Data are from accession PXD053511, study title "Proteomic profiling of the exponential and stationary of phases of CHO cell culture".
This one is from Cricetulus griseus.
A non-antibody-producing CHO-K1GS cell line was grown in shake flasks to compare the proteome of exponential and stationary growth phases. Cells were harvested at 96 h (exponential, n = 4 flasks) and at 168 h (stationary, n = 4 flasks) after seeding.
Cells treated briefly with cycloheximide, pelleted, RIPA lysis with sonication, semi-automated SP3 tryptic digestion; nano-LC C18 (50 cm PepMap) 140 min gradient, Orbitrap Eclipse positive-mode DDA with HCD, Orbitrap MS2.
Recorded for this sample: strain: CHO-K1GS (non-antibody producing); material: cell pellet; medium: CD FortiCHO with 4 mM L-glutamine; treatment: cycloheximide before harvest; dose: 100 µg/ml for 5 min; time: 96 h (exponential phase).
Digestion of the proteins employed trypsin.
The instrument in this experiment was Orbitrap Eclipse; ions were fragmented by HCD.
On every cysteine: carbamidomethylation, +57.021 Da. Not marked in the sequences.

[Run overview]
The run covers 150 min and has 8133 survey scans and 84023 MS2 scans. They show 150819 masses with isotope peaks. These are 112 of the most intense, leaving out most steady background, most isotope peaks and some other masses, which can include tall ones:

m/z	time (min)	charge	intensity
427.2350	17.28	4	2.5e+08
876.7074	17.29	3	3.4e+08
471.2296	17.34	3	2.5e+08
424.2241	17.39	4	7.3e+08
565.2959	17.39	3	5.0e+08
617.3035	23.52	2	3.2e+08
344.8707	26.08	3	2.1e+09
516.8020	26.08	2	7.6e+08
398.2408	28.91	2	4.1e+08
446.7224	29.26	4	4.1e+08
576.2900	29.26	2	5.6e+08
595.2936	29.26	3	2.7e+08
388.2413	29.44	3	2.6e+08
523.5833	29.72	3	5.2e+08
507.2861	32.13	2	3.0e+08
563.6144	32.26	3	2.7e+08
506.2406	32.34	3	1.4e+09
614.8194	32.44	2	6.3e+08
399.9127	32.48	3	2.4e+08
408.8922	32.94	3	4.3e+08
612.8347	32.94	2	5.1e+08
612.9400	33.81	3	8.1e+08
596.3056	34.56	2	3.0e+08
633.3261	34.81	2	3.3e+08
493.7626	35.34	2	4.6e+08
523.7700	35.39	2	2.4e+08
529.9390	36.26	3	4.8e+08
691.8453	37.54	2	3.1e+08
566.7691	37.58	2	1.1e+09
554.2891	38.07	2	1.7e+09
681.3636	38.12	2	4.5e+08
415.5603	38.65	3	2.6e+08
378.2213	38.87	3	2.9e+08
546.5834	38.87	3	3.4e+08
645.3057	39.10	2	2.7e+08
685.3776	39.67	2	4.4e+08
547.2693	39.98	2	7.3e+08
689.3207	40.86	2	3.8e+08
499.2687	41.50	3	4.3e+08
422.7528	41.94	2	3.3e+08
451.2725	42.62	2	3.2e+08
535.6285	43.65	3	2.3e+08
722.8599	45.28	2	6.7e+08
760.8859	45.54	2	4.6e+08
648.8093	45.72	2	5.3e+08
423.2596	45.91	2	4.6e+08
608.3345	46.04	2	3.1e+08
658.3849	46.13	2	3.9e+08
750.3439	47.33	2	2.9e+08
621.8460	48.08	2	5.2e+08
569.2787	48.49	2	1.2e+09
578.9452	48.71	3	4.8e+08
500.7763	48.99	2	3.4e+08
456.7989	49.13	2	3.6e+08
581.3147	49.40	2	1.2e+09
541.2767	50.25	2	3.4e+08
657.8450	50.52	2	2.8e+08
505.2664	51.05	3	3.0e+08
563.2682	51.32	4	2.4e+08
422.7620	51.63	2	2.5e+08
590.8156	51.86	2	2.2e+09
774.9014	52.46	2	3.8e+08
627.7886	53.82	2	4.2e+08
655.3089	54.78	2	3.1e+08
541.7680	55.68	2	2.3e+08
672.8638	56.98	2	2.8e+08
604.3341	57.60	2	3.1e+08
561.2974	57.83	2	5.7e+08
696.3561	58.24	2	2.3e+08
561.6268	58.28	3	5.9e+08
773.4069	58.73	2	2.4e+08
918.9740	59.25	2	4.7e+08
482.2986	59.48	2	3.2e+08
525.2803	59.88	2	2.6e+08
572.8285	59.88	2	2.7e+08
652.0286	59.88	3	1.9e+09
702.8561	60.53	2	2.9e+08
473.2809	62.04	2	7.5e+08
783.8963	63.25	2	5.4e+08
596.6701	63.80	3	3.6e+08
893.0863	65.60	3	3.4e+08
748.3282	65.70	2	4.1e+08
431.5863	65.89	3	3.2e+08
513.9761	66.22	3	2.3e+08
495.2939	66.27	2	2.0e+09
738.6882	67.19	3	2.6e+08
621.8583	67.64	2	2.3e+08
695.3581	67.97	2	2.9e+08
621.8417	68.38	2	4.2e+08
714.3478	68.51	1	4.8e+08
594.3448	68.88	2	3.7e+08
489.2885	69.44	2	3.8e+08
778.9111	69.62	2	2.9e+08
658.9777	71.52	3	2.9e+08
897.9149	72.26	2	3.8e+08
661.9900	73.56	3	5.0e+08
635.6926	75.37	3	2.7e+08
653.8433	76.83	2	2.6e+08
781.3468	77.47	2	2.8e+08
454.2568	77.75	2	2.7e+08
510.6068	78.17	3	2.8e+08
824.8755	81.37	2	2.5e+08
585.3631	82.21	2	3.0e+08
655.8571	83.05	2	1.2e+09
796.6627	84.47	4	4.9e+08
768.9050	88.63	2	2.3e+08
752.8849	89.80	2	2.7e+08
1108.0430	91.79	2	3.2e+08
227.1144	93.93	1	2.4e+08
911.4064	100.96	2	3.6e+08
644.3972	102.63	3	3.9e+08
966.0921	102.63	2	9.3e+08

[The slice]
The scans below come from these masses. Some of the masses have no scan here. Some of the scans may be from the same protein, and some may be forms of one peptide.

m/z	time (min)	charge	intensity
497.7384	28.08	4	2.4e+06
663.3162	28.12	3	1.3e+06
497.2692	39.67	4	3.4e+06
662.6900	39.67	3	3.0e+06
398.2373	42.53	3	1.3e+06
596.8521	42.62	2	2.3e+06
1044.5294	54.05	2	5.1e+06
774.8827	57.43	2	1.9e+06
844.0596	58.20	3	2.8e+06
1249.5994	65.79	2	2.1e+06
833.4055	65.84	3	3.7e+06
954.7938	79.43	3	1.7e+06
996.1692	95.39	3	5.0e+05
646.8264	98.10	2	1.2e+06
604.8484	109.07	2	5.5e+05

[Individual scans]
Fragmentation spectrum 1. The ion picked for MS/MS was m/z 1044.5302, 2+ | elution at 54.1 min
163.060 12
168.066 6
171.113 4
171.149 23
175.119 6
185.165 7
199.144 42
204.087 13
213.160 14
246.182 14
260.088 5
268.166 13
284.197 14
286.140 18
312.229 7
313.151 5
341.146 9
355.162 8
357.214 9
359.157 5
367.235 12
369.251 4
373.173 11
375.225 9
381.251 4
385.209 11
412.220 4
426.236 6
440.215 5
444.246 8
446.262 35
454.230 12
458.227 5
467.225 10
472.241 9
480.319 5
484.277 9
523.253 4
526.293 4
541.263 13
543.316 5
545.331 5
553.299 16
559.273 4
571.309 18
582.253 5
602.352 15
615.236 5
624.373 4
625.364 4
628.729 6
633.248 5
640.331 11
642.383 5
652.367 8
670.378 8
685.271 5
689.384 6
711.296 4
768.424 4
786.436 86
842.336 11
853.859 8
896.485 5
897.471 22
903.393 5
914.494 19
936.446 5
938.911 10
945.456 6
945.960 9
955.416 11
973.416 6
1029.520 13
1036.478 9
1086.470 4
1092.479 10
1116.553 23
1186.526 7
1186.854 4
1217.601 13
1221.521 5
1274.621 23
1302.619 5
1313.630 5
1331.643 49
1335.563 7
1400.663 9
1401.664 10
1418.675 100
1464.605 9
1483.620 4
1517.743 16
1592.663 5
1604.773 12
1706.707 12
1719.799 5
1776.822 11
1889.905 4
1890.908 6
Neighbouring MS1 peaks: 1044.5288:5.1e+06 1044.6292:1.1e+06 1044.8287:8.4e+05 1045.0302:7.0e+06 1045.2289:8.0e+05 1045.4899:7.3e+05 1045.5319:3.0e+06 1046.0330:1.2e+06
Hits:
#1 VVLGDSVSGGTSDQPSGVAEVK (prob. 0.99)
Source protein: Probable ATP-dependent RNA helicase DDX46 (I79_003884, G3H160)
Peaks accounted for: y15 (1418.675) | y8 (786.436) | y14 (1331.643) | b2 (199.144) | y4 (446.262) | a2 (171.149) | y11 (1116.553) | y13 (1274.621) | y9-NH3 (897.471) | y9 (914.494) | b6 (571.309) | int LGD (286.140) | y16 (1517.743) | b6-H2O (553.299) | y6 (602.352) | y2 (246.182) | y10 (1029.520) | int PSGVAE (541.263) | y12 (1217.601) | y17 (1604.773) | y19 (1776.822) | int LGDS (373.173) | int VLGD (385.209) | y15-H2O iso1 (1401.664) | int DQP (341.146) | y15-H2O (1400.663) | y3 (375.225) | b5 (484.277) | y20^2 iso1 (945.960) | y3-H2O (357.214) | b7-H2O (652.367) | b7 (670.378) | b3 (312.229) | y20 iso1 (1890.908) | y20^2 (945.456) | y7 (689.384) | int GDS (260.088) | y5 (545.331) | int GDSV (359.157) | int QPS (313.151) | y20-H2O^2 (936.446) | y14-H2O (1313.630) | y18 (1719.799) | b14 (1302.619) | y9-H2O (896.485) | a6 (543.316) | a7 (642.383) | int LG (171.113) | b4 (369.251) | y8-H2O (768.424) | y20 (1889.905) | int PSGVA (412.220)
Looks chimeric with: VLAVNQENEHLMEDYER, 2+, precursor 1044.99. Ions: y1 (175.119) | b2 (213.160) | b3 (284.197) | y3 (467.225) | y4 (582.253) | b6 (625.364) | y5 (711.296) | y6 (842.336) | y7 (955.416) | y8 (1092.479) | y9 (1221.521) | y10 (1335.563) | y11 (1464.605) | y12 (1592.663) | y13 (1706.707)

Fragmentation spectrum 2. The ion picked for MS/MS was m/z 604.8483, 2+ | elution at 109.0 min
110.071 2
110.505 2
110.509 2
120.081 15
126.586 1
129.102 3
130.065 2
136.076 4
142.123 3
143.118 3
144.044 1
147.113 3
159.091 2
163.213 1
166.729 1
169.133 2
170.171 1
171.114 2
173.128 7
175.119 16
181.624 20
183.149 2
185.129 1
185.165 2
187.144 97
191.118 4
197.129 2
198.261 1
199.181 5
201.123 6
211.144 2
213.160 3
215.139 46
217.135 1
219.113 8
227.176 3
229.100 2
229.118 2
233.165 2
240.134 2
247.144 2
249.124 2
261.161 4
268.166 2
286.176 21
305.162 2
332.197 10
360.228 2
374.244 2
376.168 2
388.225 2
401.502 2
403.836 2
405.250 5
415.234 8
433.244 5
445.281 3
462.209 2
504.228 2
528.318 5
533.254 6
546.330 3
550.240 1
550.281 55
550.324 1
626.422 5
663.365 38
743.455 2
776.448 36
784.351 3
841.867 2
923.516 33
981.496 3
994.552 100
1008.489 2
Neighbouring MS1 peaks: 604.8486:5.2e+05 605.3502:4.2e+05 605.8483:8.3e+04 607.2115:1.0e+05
Hits:
#1 TIAFLLPMFR (prob. 0.99)
Source protein: Probable ATP-dependent RNA helicase DDX46 (I79_003884, G3H160)
Peaks accounted for: y8 (994.552) | a2 (187.144) | y4 (550.281) | b2 (215.139) | y5 (663.365) | y6 (776.448) | y7 (923.516) | b3 (286.176) | y1 (175.119) | F immonium (120.081) | int IAF (332.197) | int AF (219.113) | b4-H2O (415.234) | y4-NH3 (533.254) | int LL-CO (199.181) | b5-H2O (528.318) | b4 (433.244) | a4 (405.250) | int AF-CO (191.118) | int FL (261.161) | int LL (227.176) | int IAFL (445.281) | b5 (546.330) | int FL-CO (233.165) | int LP-CO (183.149) | b2-H2O (197.129) | b3-H2O (268.166) | y2-NH3 (305.162) | int PMF (376.168) | int FLL (374.244) | int PM (229.100) | int LP (211.144) | int IA (185.129)

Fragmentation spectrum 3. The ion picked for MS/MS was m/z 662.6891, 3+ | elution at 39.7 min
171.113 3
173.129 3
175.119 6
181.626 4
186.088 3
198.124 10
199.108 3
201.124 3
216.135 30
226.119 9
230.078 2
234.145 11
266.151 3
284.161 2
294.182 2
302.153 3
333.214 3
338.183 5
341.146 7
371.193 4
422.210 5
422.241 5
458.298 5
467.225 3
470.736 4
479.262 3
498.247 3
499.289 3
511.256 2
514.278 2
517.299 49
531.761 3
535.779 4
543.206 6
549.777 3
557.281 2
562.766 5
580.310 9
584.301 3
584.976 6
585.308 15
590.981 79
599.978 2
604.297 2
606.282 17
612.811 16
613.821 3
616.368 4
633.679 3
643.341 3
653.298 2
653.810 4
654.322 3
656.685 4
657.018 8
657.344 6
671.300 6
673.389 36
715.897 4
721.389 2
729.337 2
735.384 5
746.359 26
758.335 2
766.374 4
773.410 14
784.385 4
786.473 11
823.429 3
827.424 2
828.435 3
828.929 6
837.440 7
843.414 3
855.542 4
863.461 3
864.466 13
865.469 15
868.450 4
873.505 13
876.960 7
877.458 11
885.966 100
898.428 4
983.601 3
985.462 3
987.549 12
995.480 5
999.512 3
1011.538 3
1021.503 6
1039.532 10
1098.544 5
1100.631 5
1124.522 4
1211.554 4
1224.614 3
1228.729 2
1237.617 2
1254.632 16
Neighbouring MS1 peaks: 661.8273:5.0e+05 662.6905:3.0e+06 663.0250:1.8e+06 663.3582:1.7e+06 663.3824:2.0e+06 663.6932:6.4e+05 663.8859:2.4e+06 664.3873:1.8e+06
Hits:
#1 SKPQDSDKLNSLGVPSVSK (prob. 0.98)
Source protein: Probable ATP-dependent RNA helicase DDX46 (I79_003884, G3H160)
Peaks accounted for: y17^2 (885.966) | y17^3 (590.981) | y5 (517.299) | y7 (673.389) | b2 (216.135) | y15^2 (773.410) | y9 (873.505) | y10 (987.549) | y8 (786.473) | y17-NH3^2 (877.458) | y2 (234.145) | b2-H2O (198.124) | int PQ (226.119) | precursor-NH3^3 (657.018) | b17^2 (876.960) | y16^2 (837.440) | int PQD (341.146) | y16-NH3^2 (828.929) | b12^2 (657.344) | int PQDSD (543.206) | int PQDSDK (671.300) | b14^2 (735.384) | y11 (1100.631) | b17-NH3^2 (868.450) | y6 (616.368) | precursor-H2O^3 (656.685) | y14^2 (715.897) | int PSVS (371.193) | int SL-CO (173.129) | int LG (171.113) | y18^3 (633.679) | b2-NH3 (199.108) | b9 (999.512) | int SL (201.124) | y5-H2O (499.289) | y16-H2O^2 (828.435) | y3 (333.214) | int VPS-H2O (266.151) | b7 (758.335) | b10^2 (557.281) | y12 (1228.729) | int VPS (284.161) | b16^2 (827.424)

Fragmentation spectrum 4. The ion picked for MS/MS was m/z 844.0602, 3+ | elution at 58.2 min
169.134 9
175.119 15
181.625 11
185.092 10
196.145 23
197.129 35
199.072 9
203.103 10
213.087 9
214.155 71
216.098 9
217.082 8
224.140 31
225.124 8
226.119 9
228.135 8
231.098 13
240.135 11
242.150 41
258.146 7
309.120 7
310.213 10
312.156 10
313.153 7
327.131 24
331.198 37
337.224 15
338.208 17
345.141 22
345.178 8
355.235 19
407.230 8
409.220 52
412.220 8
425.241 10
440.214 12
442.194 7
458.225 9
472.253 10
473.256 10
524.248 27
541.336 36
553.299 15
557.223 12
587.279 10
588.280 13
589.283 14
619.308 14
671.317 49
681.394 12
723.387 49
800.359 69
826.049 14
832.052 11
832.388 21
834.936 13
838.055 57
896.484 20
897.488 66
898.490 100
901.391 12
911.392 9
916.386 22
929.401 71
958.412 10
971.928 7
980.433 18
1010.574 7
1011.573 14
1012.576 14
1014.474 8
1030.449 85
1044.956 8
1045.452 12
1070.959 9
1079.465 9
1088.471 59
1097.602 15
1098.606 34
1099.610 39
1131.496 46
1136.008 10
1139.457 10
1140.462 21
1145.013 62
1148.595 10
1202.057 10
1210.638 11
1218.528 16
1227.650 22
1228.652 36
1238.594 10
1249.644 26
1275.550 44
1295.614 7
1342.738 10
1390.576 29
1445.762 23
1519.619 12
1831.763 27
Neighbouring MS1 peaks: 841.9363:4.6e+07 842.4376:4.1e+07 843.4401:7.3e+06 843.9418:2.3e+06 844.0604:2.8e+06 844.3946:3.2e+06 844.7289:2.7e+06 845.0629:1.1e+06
Hits:
#1 QLISEKPSQEDGSTTEEFDSFR (prob. 0.99)
Source protein: Probable ATP-dependent RNA helicase DDX46 (I79_003884, G3H160)
Peaks accounted for: y8 (1030.449) | a2 (214.155) | y7 (929.401) | y6 (800.359) | y20^2 (1145.013) | y19^2 (1088.471) | precursor-H2O^3 (838.055) | y3 (409.220) | y5 (671.317) | y9 (1131.496) | y11 (1275.550) | b2 (242.150) | b2-H2O (224.140) | y12 (1390.576) | y16 (1831.763) | y4 (524.248) | int SQE-H2O (327.131) | y16^2 (916.386) | int SQE (345.141) | b3 (355.235) | y17^2 (980.433) | b3-NH3 (338.208) | y10 (1218.528) | b3-H2O (337.224) | y1 (175.119) | b5-H2O (553.299) | b11-H2O^2 (619.308) | int TE (231.098) | y18^2 iso1 (1045.452) | y13 (1519.619) | b6-H2O (681.394) | int PSQED (557.223) | int EK-H2O (240.135) | int PS (185.092) | b4-NH3 (425.241) | y20-H2O^2 (1136.008) | int TT (203.103) | b11-NH3 (1238.594) | int SE-H2O (199.072) | int TE-H2O (213.087) | y19-H2O^2 (1079.465) | y7-H2O (911.392) | int SQ (216.098) | int SEK (345.178) | b2-NH3 (225.124) | int SE (217.082) | y18^2 (1044.956) | int EK (258.146) | b12-NH3 (1295.614) | y17-NH3^2 (971.928) | int PSQ (313.153) | int PSQE (442.194)

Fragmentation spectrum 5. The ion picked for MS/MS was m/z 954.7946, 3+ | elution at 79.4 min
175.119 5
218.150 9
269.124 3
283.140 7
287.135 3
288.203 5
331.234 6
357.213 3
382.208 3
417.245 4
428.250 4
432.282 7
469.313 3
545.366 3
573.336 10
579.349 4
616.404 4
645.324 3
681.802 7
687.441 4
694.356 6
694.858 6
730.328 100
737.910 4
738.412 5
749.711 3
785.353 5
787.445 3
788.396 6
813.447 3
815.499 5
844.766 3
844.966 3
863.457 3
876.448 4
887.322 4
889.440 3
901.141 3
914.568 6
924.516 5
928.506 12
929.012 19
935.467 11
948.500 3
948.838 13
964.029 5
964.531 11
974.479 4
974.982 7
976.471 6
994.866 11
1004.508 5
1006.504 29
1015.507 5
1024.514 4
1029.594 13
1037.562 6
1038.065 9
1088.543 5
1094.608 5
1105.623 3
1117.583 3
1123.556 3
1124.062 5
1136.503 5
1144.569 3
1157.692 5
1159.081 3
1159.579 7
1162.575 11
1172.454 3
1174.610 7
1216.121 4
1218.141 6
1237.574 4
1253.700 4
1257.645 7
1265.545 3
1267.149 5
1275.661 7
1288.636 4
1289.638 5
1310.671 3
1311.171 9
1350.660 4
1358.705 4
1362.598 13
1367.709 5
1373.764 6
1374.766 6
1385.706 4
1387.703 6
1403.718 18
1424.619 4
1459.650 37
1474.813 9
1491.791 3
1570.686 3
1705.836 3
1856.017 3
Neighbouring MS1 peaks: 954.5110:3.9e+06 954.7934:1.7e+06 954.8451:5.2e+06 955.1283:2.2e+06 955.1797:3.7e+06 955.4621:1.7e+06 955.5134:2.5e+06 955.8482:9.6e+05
Hits:
#1 GTQLGDKLDSFIQPPECSSNDGVELR (prob. 0.99)
Source protein: Probable ATP-dependent RNA helicase DDX46 (I79_003884, G3H160)
Peaks accounted for: y13^2 (730.328) | y13 (1459.650) | b13 (1403.718) | y12 (1362.598) | b11 (1162.575) | y5 (573.336) | b12 (1275.661) | y12^2 (681.802) | b12-H2O (1257.645) | y9 (976.471) | b10 (1015.507) | y14-H2O^2 (785.353) | y10 (1136.503) | y1 (175.119) | y2 (288.203) | y3 (417.245) | b13-H2O (1385.706) | b11-H2O (1144.569) | int DKL (357.213) | y14-NH3 (1570.686) | y8 (889.440) | b8 (813.447) | b4-H2O (382.208) | b3 (287.135) | y11 (1265.545) | b3-H2O (269.124)
Looks chimeric with: KLGESCLFAPANVTSEKDVQAALTLAK, 3+, precursor 954.51. Ions: y2 (218.150) | y3 (331.234) | b4 (428.250) | y4 (432.282) | y5 (545.366) | y6 (616.404) | y7 (687.441) | b7 (788.396) | y8 (815.499) | y9 (914.568) | b8 (935.467) | b9 (1006.504) | y10 (1029.594) | y11 (1157.692) | b12 (1288.636) | y13 (1373.764) | b13 (1387.703) | y14 (1474.813) | y18 (1856.017)

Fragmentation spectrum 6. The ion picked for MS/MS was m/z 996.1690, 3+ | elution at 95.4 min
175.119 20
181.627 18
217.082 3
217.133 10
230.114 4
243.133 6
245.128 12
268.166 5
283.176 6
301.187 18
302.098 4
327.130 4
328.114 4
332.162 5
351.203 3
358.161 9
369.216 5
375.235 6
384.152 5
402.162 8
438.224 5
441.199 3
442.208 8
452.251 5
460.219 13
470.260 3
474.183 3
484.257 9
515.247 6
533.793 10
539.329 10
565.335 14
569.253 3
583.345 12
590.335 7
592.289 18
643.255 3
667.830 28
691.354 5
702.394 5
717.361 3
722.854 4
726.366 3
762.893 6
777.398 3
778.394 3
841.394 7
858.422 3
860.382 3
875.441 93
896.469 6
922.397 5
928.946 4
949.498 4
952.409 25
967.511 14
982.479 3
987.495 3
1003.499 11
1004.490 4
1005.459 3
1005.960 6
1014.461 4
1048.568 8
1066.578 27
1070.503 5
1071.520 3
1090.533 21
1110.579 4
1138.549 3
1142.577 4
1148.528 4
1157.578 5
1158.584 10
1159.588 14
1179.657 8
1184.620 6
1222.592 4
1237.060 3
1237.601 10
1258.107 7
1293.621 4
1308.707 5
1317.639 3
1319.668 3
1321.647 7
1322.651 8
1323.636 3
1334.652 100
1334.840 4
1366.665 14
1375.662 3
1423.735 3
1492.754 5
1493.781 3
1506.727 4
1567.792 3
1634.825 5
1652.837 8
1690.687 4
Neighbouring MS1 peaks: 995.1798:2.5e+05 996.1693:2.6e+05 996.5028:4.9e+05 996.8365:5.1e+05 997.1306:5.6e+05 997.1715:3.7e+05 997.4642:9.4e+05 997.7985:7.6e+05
Hits:
#1 TPVATLPTDAVLEDTQPFSQPSVGCSLR (prob. 0.99)
Source protein: Centromere protein T (Cenpt, A0A9J7JI93)
Peaks accounted for: y12 (1334.652) | y8 (875.441) | y12^2 (667.830) | b11 (1066.578) | y10 (1090.533) | y1 (175.119) | y5 (592.289) | b6-H2O (565.335) | b10 (967.511) | int QPFS (460.219) | b6 (583.345) | int PF (245.128) | y9 (1003.499) | int PF-CO (217.133) | y11 (1237.601) | int LED (358.161) | b16 (1652.837) | b12 (1179.657) | b11-H2O (1048.568) | int LE (243.133) | y3 (375.235) | b9 (896.469) | b16-H2O (1634.825) | b13 (1308.707) | b4 (369.216) | int PVA (268.166) | int PFS (332.162) | y8^2 (438.224) | y6 (691.354) | b5-H2O (452.251) | int TQ (230.114) | b10-H2O (949.498) | y13-H2O^2 (722.854) | y7 (778.394) | b5 (470.260) | b4-H2O (351.203) | b14 (1423.735) | int TD (217.082) | int EDTQ (474.183) | y8-NH3 (858.422)

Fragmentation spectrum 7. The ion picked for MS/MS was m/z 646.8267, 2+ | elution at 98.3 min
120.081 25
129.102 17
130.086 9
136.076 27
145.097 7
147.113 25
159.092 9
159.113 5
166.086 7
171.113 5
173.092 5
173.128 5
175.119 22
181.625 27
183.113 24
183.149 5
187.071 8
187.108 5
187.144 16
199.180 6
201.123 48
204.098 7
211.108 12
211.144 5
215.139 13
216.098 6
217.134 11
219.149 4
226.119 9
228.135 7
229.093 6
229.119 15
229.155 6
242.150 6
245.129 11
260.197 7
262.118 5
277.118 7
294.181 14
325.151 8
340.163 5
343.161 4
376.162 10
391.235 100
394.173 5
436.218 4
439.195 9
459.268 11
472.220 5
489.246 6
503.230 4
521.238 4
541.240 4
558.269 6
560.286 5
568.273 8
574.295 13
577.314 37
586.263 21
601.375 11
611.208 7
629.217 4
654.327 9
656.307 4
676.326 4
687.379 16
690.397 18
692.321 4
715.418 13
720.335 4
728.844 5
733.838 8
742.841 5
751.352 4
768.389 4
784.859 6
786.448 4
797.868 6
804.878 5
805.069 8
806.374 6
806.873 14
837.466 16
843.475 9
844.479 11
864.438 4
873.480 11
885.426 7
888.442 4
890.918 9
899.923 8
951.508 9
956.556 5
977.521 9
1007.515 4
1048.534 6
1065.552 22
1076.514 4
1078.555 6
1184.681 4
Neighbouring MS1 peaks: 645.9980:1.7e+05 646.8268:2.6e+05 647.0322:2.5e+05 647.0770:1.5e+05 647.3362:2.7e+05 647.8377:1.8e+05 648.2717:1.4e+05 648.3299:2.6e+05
Hits: not identified
A peptide near this m/z would explain some peaks: TISPQNIDILQNPLMIK, 3+, precursor 646.70. Ions: y1 (147.113) | b2 (215.139) | y2 (260.197) | y3 (391.235) | y5 (601.375) | y6 (715.418) | y7 (843.475) | y8 (956.556)

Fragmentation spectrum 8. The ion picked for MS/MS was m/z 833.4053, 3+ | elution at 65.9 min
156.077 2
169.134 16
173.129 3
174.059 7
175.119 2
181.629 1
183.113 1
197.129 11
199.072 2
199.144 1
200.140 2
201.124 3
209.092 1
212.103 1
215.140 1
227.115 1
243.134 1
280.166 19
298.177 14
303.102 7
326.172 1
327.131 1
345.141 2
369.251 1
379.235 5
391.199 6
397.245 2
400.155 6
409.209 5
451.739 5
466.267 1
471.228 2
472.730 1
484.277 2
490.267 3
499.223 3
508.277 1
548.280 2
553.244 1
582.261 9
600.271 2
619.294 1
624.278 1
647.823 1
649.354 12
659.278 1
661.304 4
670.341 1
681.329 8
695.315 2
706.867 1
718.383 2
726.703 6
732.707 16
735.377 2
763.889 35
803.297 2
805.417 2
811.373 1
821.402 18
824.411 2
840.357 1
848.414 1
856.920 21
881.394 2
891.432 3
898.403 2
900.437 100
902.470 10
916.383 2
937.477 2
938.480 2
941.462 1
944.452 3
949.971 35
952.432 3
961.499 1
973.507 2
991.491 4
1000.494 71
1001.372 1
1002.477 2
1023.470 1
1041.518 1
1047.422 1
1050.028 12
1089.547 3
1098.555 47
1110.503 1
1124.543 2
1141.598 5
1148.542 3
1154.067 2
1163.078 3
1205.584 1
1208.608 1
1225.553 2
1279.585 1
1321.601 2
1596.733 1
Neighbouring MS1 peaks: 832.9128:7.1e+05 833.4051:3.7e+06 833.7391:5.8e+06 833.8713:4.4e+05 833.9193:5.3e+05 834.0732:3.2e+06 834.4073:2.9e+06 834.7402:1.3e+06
Hits:
#1 [+42.0106]-MEPVTVSADGGDRPAAPSGLSASQR (prob. 0.99)
Source protein: Probable ATP-dependent RNA helicase DDX46 (I79_003884, G3H160)
Peaks accounted for: y19^2 (900.437) | y21^2 (1000.494) | y23^2 (1098.555) | y16^2 (763.889) | y20^2 (949.971) | y18^2 (856.920) | int PVT-H2O (280.166) | y17^2 (821.402) | int PV-CO (169.134) | y23^3 (732.707) | int PVT (298.177) | y22^2 (1050.028) | y13^2 (649.354) | int PV (197.129) | y9 (902.470) | b5-H2O (582.261) | b6-H2O (681.329) | b2 (303.102) | b1 (174.059) | b3 (400.155) | y12 (1141.598) | y9^2 (451.739) | y21-H2O^2 (991.491) | int VT (201.124) | b4 (499.223) | y23-H2O^2 (1089.547) | y24^2 (1163.078) | y19-H2O^2 (891.432) | int VT-CO (173.129) | y1 (175.119) | y10 (973.507) | int PVTV (397.245) | y15^2 (735.377) | b5 (600.271) | int PVTVS (484.277) | y5 (548.280) | y7 (718.383) | y8 (805.417) | y24-H2O^2 (1154.067) | a4 (471.228) | y22-NH3^2 (1041.518) | b16 (1596.733) | y20-NH3^2 (941.462) | y14^2 (706.867) | int EPV (326.172) | y18-NH3^2 (848.414) | int VT-H2O (183.113)

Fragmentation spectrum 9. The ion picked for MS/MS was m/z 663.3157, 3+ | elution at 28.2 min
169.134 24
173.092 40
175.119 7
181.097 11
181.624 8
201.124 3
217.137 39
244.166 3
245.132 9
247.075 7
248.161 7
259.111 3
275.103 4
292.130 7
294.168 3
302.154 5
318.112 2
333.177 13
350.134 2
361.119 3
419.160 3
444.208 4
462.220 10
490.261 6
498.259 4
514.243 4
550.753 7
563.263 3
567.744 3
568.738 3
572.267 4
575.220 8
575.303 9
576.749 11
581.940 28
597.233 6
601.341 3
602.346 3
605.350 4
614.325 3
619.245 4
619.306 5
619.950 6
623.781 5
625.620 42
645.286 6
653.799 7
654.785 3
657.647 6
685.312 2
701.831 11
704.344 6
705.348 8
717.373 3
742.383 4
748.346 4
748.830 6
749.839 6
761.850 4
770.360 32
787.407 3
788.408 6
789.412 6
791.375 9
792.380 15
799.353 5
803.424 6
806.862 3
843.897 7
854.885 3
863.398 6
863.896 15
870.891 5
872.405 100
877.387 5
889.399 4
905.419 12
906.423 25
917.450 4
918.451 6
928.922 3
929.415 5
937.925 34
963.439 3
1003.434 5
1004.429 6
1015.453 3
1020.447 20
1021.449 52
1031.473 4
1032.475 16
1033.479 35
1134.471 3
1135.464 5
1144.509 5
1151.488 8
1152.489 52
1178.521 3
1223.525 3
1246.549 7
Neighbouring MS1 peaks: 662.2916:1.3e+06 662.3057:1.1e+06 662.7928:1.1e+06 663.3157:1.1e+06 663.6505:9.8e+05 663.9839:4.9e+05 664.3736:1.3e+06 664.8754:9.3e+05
Hits:
#1 IMGFHRPGSGAEEENQTK (prob. 0.99)
Source protein: Probable ATP-dependent RNA helicase DDX46 (I79_003884, G3H160)
Peaks accounted for: y16^2 (872.405) | y17^3 (625.620) | a2 (217.137) | y17^2 (937.925) | y14^2 (770.360) | y16^3 (581.940) | y16-NH3^2 (863.896) | y13^2 (701.831) | b2 (245.132) | y15^2 (843.897) | y12 (1246.549) | y2 (248.161) | y16-H2O^2 (863.398) | b14^2 (749.839) | y4 (490.261) | y17-NH3^2 (929.415) | b3 (302.154) | y12^2 (623.781) | y7 (877.387) | b16^2 (870.891) | y5 (619.306) | b6 (742.383) | y6 (748.346) | y14-NH3^2 (761.850) | int GFHR (498.259) | y17-H2O^2 (928.922) | b15^2 (806.862) | b13^2 (685.312)
Looks chimeric with: TAMDNSEIEGEK, 2+, precursor 662.29. Ions: b2 (173.092) | y3 (333.177) | b4 (419.160) | y4 (462.220) | y5 (575.303) | y6 (704.344) | y7 (791.375) | y8 (905.419) | y9 (1020.447) | y10 (1151.488)

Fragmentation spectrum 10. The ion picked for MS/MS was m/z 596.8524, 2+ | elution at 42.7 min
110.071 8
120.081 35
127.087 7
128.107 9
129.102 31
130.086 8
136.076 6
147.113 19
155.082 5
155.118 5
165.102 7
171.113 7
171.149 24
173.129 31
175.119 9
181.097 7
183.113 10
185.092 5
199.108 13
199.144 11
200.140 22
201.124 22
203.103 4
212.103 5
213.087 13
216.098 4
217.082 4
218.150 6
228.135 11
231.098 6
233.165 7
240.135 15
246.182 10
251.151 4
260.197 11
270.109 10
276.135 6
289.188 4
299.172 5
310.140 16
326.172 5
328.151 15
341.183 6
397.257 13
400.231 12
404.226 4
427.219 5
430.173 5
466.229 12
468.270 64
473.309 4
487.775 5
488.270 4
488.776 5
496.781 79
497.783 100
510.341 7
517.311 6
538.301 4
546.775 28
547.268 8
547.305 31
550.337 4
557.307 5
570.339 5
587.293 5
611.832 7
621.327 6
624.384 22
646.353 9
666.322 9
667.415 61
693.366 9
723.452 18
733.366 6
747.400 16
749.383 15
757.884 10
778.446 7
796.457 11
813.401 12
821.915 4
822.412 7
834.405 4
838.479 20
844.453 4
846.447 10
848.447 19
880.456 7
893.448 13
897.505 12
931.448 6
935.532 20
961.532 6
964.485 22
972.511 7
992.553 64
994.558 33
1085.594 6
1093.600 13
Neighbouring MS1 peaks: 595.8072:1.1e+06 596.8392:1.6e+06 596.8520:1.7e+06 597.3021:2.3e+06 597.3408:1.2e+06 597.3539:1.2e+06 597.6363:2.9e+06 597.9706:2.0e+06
Hits:
#1 VVPTEPPVQKV (prob. 0.99)
Source protein: Adenosine 3'-phospho 5'-phosphosulfate transporter 1 (Slc35b2, A0A9J7J1R8)
Peaks accounted for: y9^2 (497.783) | y6 (667.415) | y9 (994.558) | a2 (171.149) | int PTE-H2O (310.140) | int PTE (328.151) | y8 (897.505) | b2 (199.144) | y7 (796.457) | y2 (246.182) | y7-H2O (778.446) | int PTEPPV (621.327) | y9-H2O^2 (488.776) | int VPTE (427.219) | y4 (473.309) | int PPVQK (550.337)
Looks chimeric with: VTGPDVNLHLK, 2+, precursor 596.84. Ions: y1 (147.113) | b2 (201.124) | y2 (260.197) | y3 (397.257) | y4 (510.341) | y5 (624.384) | y6 (723.452) | y7 (838.479) | y8 (935.532) | y9 (992.553) | y10 (1093.600)

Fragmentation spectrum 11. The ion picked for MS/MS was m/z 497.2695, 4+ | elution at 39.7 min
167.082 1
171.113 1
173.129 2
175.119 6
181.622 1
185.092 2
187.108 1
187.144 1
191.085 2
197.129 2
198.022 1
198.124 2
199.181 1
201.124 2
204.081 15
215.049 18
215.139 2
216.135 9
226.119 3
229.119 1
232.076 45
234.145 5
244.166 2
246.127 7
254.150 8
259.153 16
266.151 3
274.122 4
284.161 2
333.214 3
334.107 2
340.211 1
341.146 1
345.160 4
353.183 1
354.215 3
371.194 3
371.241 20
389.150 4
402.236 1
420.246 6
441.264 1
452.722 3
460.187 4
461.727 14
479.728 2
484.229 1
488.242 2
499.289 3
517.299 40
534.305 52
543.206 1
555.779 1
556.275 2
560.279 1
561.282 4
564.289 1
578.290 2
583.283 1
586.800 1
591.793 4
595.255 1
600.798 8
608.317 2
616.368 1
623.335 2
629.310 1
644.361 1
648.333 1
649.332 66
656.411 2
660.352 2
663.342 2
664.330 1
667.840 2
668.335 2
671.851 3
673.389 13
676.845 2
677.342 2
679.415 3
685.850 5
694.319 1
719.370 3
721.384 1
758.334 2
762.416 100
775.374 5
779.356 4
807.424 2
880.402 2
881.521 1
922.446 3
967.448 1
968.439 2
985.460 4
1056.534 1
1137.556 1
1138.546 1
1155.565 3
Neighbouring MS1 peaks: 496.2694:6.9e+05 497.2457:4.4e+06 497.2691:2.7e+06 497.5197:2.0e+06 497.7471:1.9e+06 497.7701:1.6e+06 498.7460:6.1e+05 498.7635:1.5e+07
Same neutral mass as scan 3, at another charge and at about the same time. Shared peaks include scan 3's b2, b7, y2, y3, y5, y6 and y7.
Hits:
#1 SKPQDSDKLNSLGVPSVSK (prob. 0.99)
Source protein: Probable ATP-dependent RNA helicase DDX46 (I79_003884, G3H160)
Peaks accounted for: y5 (517.299) | y5^2 (259.153) | y7 (673.389) | b2 (216.135) | int GVP (254.150) | b11^2 (600.798) | y4 (420.246) | b13^2 (685.850) | y2 (234.145) | b11-H2O^2 (591.793) | y3 (333.214) | int KPQ (354.215) | int VPS-H2O (266.151) | y5-H2O (499.289) | int PSVS (371.194) | b13-NH3^2 (677.342) | b2-H2O (198.124) | b13-H2O^2 (676.845) | int VPS (284.161) | b5 (556.275) | b7 (758.334) | int PQDSD (543.206) | int PQD (341.146) | b12-H2O^2 (648.333) | y6 (616.368) | y4-H2O (402.236)
Looks chimeric with: ACLDYPVR, 2+, precursor 497.25. Ions: y1 (175.119) | b2 (232.076) | b3 (345.160) | y3 (371.241) | b4 (460.187) | y4 (534.305) | y5 (649.332) | y6 (762.416) | y7 (922.446)

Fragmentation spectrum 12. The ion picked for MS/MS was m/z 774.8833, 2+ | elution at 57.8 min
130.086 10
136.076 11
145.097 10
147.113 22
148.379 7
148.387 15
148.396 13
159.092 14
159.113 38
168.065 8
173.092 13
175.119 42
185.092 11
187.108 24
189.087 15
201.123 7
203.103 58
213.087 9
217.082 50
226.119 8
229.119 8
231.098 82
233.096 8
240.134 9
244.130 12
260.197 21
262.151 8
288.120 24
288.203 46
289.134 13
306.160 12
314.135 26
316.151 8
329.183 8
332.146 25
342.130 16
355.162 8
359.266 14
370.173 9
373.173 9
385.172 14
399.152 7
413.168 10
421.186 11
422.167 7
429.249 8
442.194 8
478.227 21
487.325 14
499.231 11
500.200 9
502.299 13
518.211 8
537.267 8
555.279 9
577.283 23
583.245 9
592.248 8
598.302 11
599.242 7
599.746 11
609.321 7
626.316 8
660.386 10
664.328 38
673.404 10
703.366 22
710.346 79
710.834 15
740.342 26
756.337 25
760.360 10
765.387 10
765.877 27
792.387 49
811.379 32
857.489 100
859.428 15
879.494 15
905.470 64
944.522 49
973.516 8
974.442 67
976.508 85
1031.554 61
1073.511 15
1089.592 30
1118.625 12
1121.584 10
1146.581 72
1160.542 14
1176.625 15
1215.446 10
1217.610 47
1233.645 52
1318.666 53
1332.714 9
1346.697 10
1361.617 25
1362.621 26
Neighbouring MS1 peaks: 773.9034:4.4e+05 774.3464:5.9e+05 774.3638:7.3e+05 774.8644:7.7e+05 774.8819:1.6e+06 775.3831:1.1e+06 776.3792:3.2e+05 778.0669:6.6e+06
Hits:
#1 TETADSSPSWQVLK (prob. 0.99)
Source protein: Adenosine 3'-phospho 5'-phosphosulfate transporter 1 (Slc35b2, A0A9J7J1R8)
Peaks accounted for: y7 (857.489) | b2 (231.098) | y10 (1146.581) | y9 (1031.554) | a2 (203.103) | y12 (1318.666) | y8 (944.522) | y11 (1217.610) | precursor-H2O^2 (765.877) | b3-H2O (314.135) | b3 (332.146) | int TAD (288.120) | y1 (147.113) | y2 (260.197) | b4-H2O (385.172) | W immonium (159.092) | y3 (359.266) | y4 (487.325) | int PSWQV (598.302) | int PSWQ (499.231) | y5 (673.404) | y1-NH3 (130.086) | b5-H2O (500.200) | b2-H2O (213.087) | y7^2 (429.249) | b5 (518.211)

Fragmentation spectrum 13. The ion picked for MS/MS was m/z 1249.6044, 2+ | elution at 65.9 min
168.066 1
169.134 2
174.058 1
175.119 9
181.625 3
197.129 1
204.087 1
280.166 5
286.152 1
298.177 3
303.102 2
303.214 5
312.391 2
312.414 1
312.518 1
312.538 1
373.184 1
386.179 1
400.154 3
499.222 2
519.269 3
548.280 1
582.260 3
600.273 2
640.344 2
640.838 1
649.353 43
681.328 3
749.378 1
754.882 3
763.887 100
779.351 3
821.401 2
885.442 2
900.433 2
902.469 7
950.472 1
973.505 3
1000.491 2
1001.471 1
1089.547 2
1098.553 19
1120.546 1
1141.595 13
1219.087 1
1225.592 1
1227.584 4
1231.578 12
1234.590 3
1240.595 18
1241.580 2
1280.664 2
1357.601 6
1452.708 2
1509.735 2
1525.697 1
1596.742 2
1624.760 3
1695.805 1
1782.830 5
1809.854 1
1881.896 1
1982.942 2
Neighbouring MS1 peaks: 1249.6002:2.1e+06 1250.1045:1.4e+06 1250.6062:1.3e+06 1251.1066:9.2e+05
The same neutral mass as scan 8, in a different charge state and at about the same time. Shared peaks include scan 8's y10, y12, y13^2, y16^2, y17^2, y19^2, y21^2 and y23^2.
Hits:
#1 [+42.0106]-MEPVTVSADGGDRPAAPSGLSASQR (prob. 0.99)
Source protein: Probable ATP-dependent RNA helicase DDX46 (I79_003884, G3H160)
Peaks accounted for: y16^2 (763.887) | y13^2 (649.353) | y23^2 (1098.553) | precursor-H2O^2 (1240.595) | y12 (1141.595) | y1 (175.119) | y9 (902.469) | b13 (1357.601) | y19-NH3 (1782.830) | int PVT-H2O (280.166) | int PVT (298.177) | y10 (973.505) | b6-H2O (681.328) | b3 (400.154) | b5-H2O (582.260) | y16-H2O^2 (754.882) | y17-NH3 (1624.760) | y16-NH3 (1509.735) | y17^2 (821.401) | y9-NH3 (885.442) | int PV-CO (169.134) | y19^2 (900.433) | b16 (1596.742) | y21^2 (1000.491) | b4 (499.222) | b2 (303.102) | y13-NH3 (1280.664) | y23-H2O^2 (1089.547) | y13-H2O^2 (640.344) | y15-NH3 (1452.708) | y21-NH3 (1982.942) | b5 (600.273) | y18-NH3 (1695.805) | int PV (197.129) | y13-NH3^2 (640.838) | b15 (1525.697) | y3-NH3 (373.184) | int GGDR (386.179) | y20-NH3 (1881.896) | y5 (548.280) | b1 (174.058) | y2-NH3 (286.152)

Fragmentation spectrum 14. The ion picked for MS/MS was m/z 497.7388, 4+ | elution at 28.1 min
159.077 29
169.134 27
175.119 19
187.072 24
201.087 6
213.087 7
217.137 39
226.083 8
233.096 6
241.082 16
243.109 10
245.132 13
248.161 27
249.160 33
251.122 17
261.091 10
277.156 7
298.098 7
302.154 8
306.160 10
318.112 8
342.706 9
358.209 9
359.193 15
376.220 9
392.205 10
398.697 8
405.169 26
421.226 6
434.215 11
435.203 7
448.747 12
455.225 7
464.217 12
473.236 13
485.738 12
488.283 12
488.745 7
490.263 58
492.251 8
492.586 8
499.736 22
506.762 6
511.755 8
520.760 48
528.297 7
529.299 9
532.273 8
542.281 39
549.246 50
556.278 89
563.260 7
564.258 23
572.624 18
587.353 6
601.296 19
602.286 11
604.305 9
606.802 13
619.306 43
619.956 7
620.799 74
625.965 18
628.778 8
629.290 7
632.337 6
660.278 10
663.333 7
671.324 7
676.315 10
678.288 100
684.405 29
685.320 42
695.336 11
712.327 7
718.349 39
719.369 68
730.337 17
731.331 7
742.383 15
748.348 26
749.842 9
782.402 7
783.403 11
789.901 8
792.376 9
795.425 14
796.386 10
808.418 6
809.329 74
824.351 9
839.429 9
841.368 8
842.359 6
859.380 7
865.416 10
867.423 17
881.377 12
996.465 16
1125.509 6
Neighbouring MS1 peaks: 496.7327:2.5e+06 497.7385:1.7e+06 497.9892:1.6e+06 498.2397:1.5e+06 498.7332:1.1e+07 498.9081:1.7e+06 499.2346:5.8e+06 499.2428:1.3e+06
The same neutral mass as scan 9, in a different charge state and at about the same time. Recurring here: scan 9's b3, b6, b13^2, b14^2, y2, y4, y5 and y6.
Hits:
#1 IMGFHRPGSGAEEENQTK (prob. 0.99)
Source protein: Probable ATP-dependent RNA helicase DDX46 (I79_003884, G3H160)
Peaks accounted for: b11^2 (556.278) | b12^2 (620.799) | y4 (490.263) | b10^2 (520.760) | y5 (619.306) | b13^2 (685.320) | a2 (217.137) | y2 (248.161) | y6 (748.348) | y5-H2O (601.296) | y6-H2O (730.337) | y3-NH3 (359.193) | b6 (742.383) | y4-NH3 (473.236) | b2 (245.132) | b13-H2O^2 (676.315) | y3 (376.220) | b14^2 (749.842) | y3-H2O (358.209) | b7 (839.429) | b3 (302.154) | b9^2 (492.251) | b10-H2O^2 (511.755) | y7-H2O (859.380)

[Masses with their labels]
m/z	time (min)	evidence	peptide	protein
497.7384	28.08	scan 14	IMGFHRPGSGAEEENQTK	Probable ATP-dependent RNA helicase DDX46 (G3H160)
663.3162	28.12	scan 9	IMGFHRPGSGAEEENQTK	Probable ATP-dependent RNA helicase DDX46 (G3H160)
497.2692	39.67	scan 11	SKPQDSDKLNSLGVPSVSK	Probable ATP-dependent RNA helicase DDX46 (G3H160)
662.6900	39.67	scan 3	SKPQDSDKLNSLGVPSVSK	Probable ATP-dependent RNA helicase DDX46 (G3H160)
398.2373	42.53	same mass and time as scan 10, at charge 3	VVPTEPPVQKV	Slc35b2
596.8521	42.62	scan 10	VVPTEPPVQKV	Slc35b2
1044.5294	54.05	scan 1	VVLGDSVSGGTSDQPSGVAEVK	Probable ATP-dependent RNA helicase DDX46 (G3H160)
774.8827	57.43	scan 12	TETADSSPSWQVLK	Slc35b2
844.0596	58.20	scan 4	QLISEKPSQEDGSTTEEFDSFR	Probable ATP-dependent RNA helicase DDX46 (G3H160)
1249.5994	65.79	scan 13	[+42.0106]-MEPVTVSADGGDRPAAPSGLSASQR	Probable ATP-dependent RNA helicase DDX46 (G3H160)
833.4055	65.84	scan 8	[+42.0106]-MEPVTVSADGGDRPAAPSGLSASQR	Probable ATP-dependent RNA helicase DDX46 (G3H160)
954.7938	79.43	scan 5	GTQLGDKLDSFIQPPECSSNDGVELR	Probable ATP-dependent RNA helicase DDX46 (G3H160)
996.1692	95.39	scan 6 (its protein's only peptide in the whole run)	TPVATLPTDAVLEDTQPFSQPSVGCSLR	Cenpt (rests on one peptide)
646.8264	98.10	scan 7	unassigned	-
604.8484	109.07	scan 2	TIAFLLPMFR	Probable ATP-dependent RNA helicase DDX46 (G3H160)

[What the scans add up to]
- Scans 1, 2, 3, 4, 5, 8, 9, 11, 13 and 14: 7 peptides of Probable ATP-dependent RNA helicase DDX46 (I79_003884, G3H160). These scans cover residues 1-25, 45-81, 83-130, 166-187 and 564-573 of its 1172 residues.
- Scans 10 and 12: 2 peptides of Adenosine 3'-phospho 5'-phosphosulfate transporter 1 (Slc35b2, A0A9J7J1R8). These scans cover residues 99-112 and 422-432 of its 432 residues.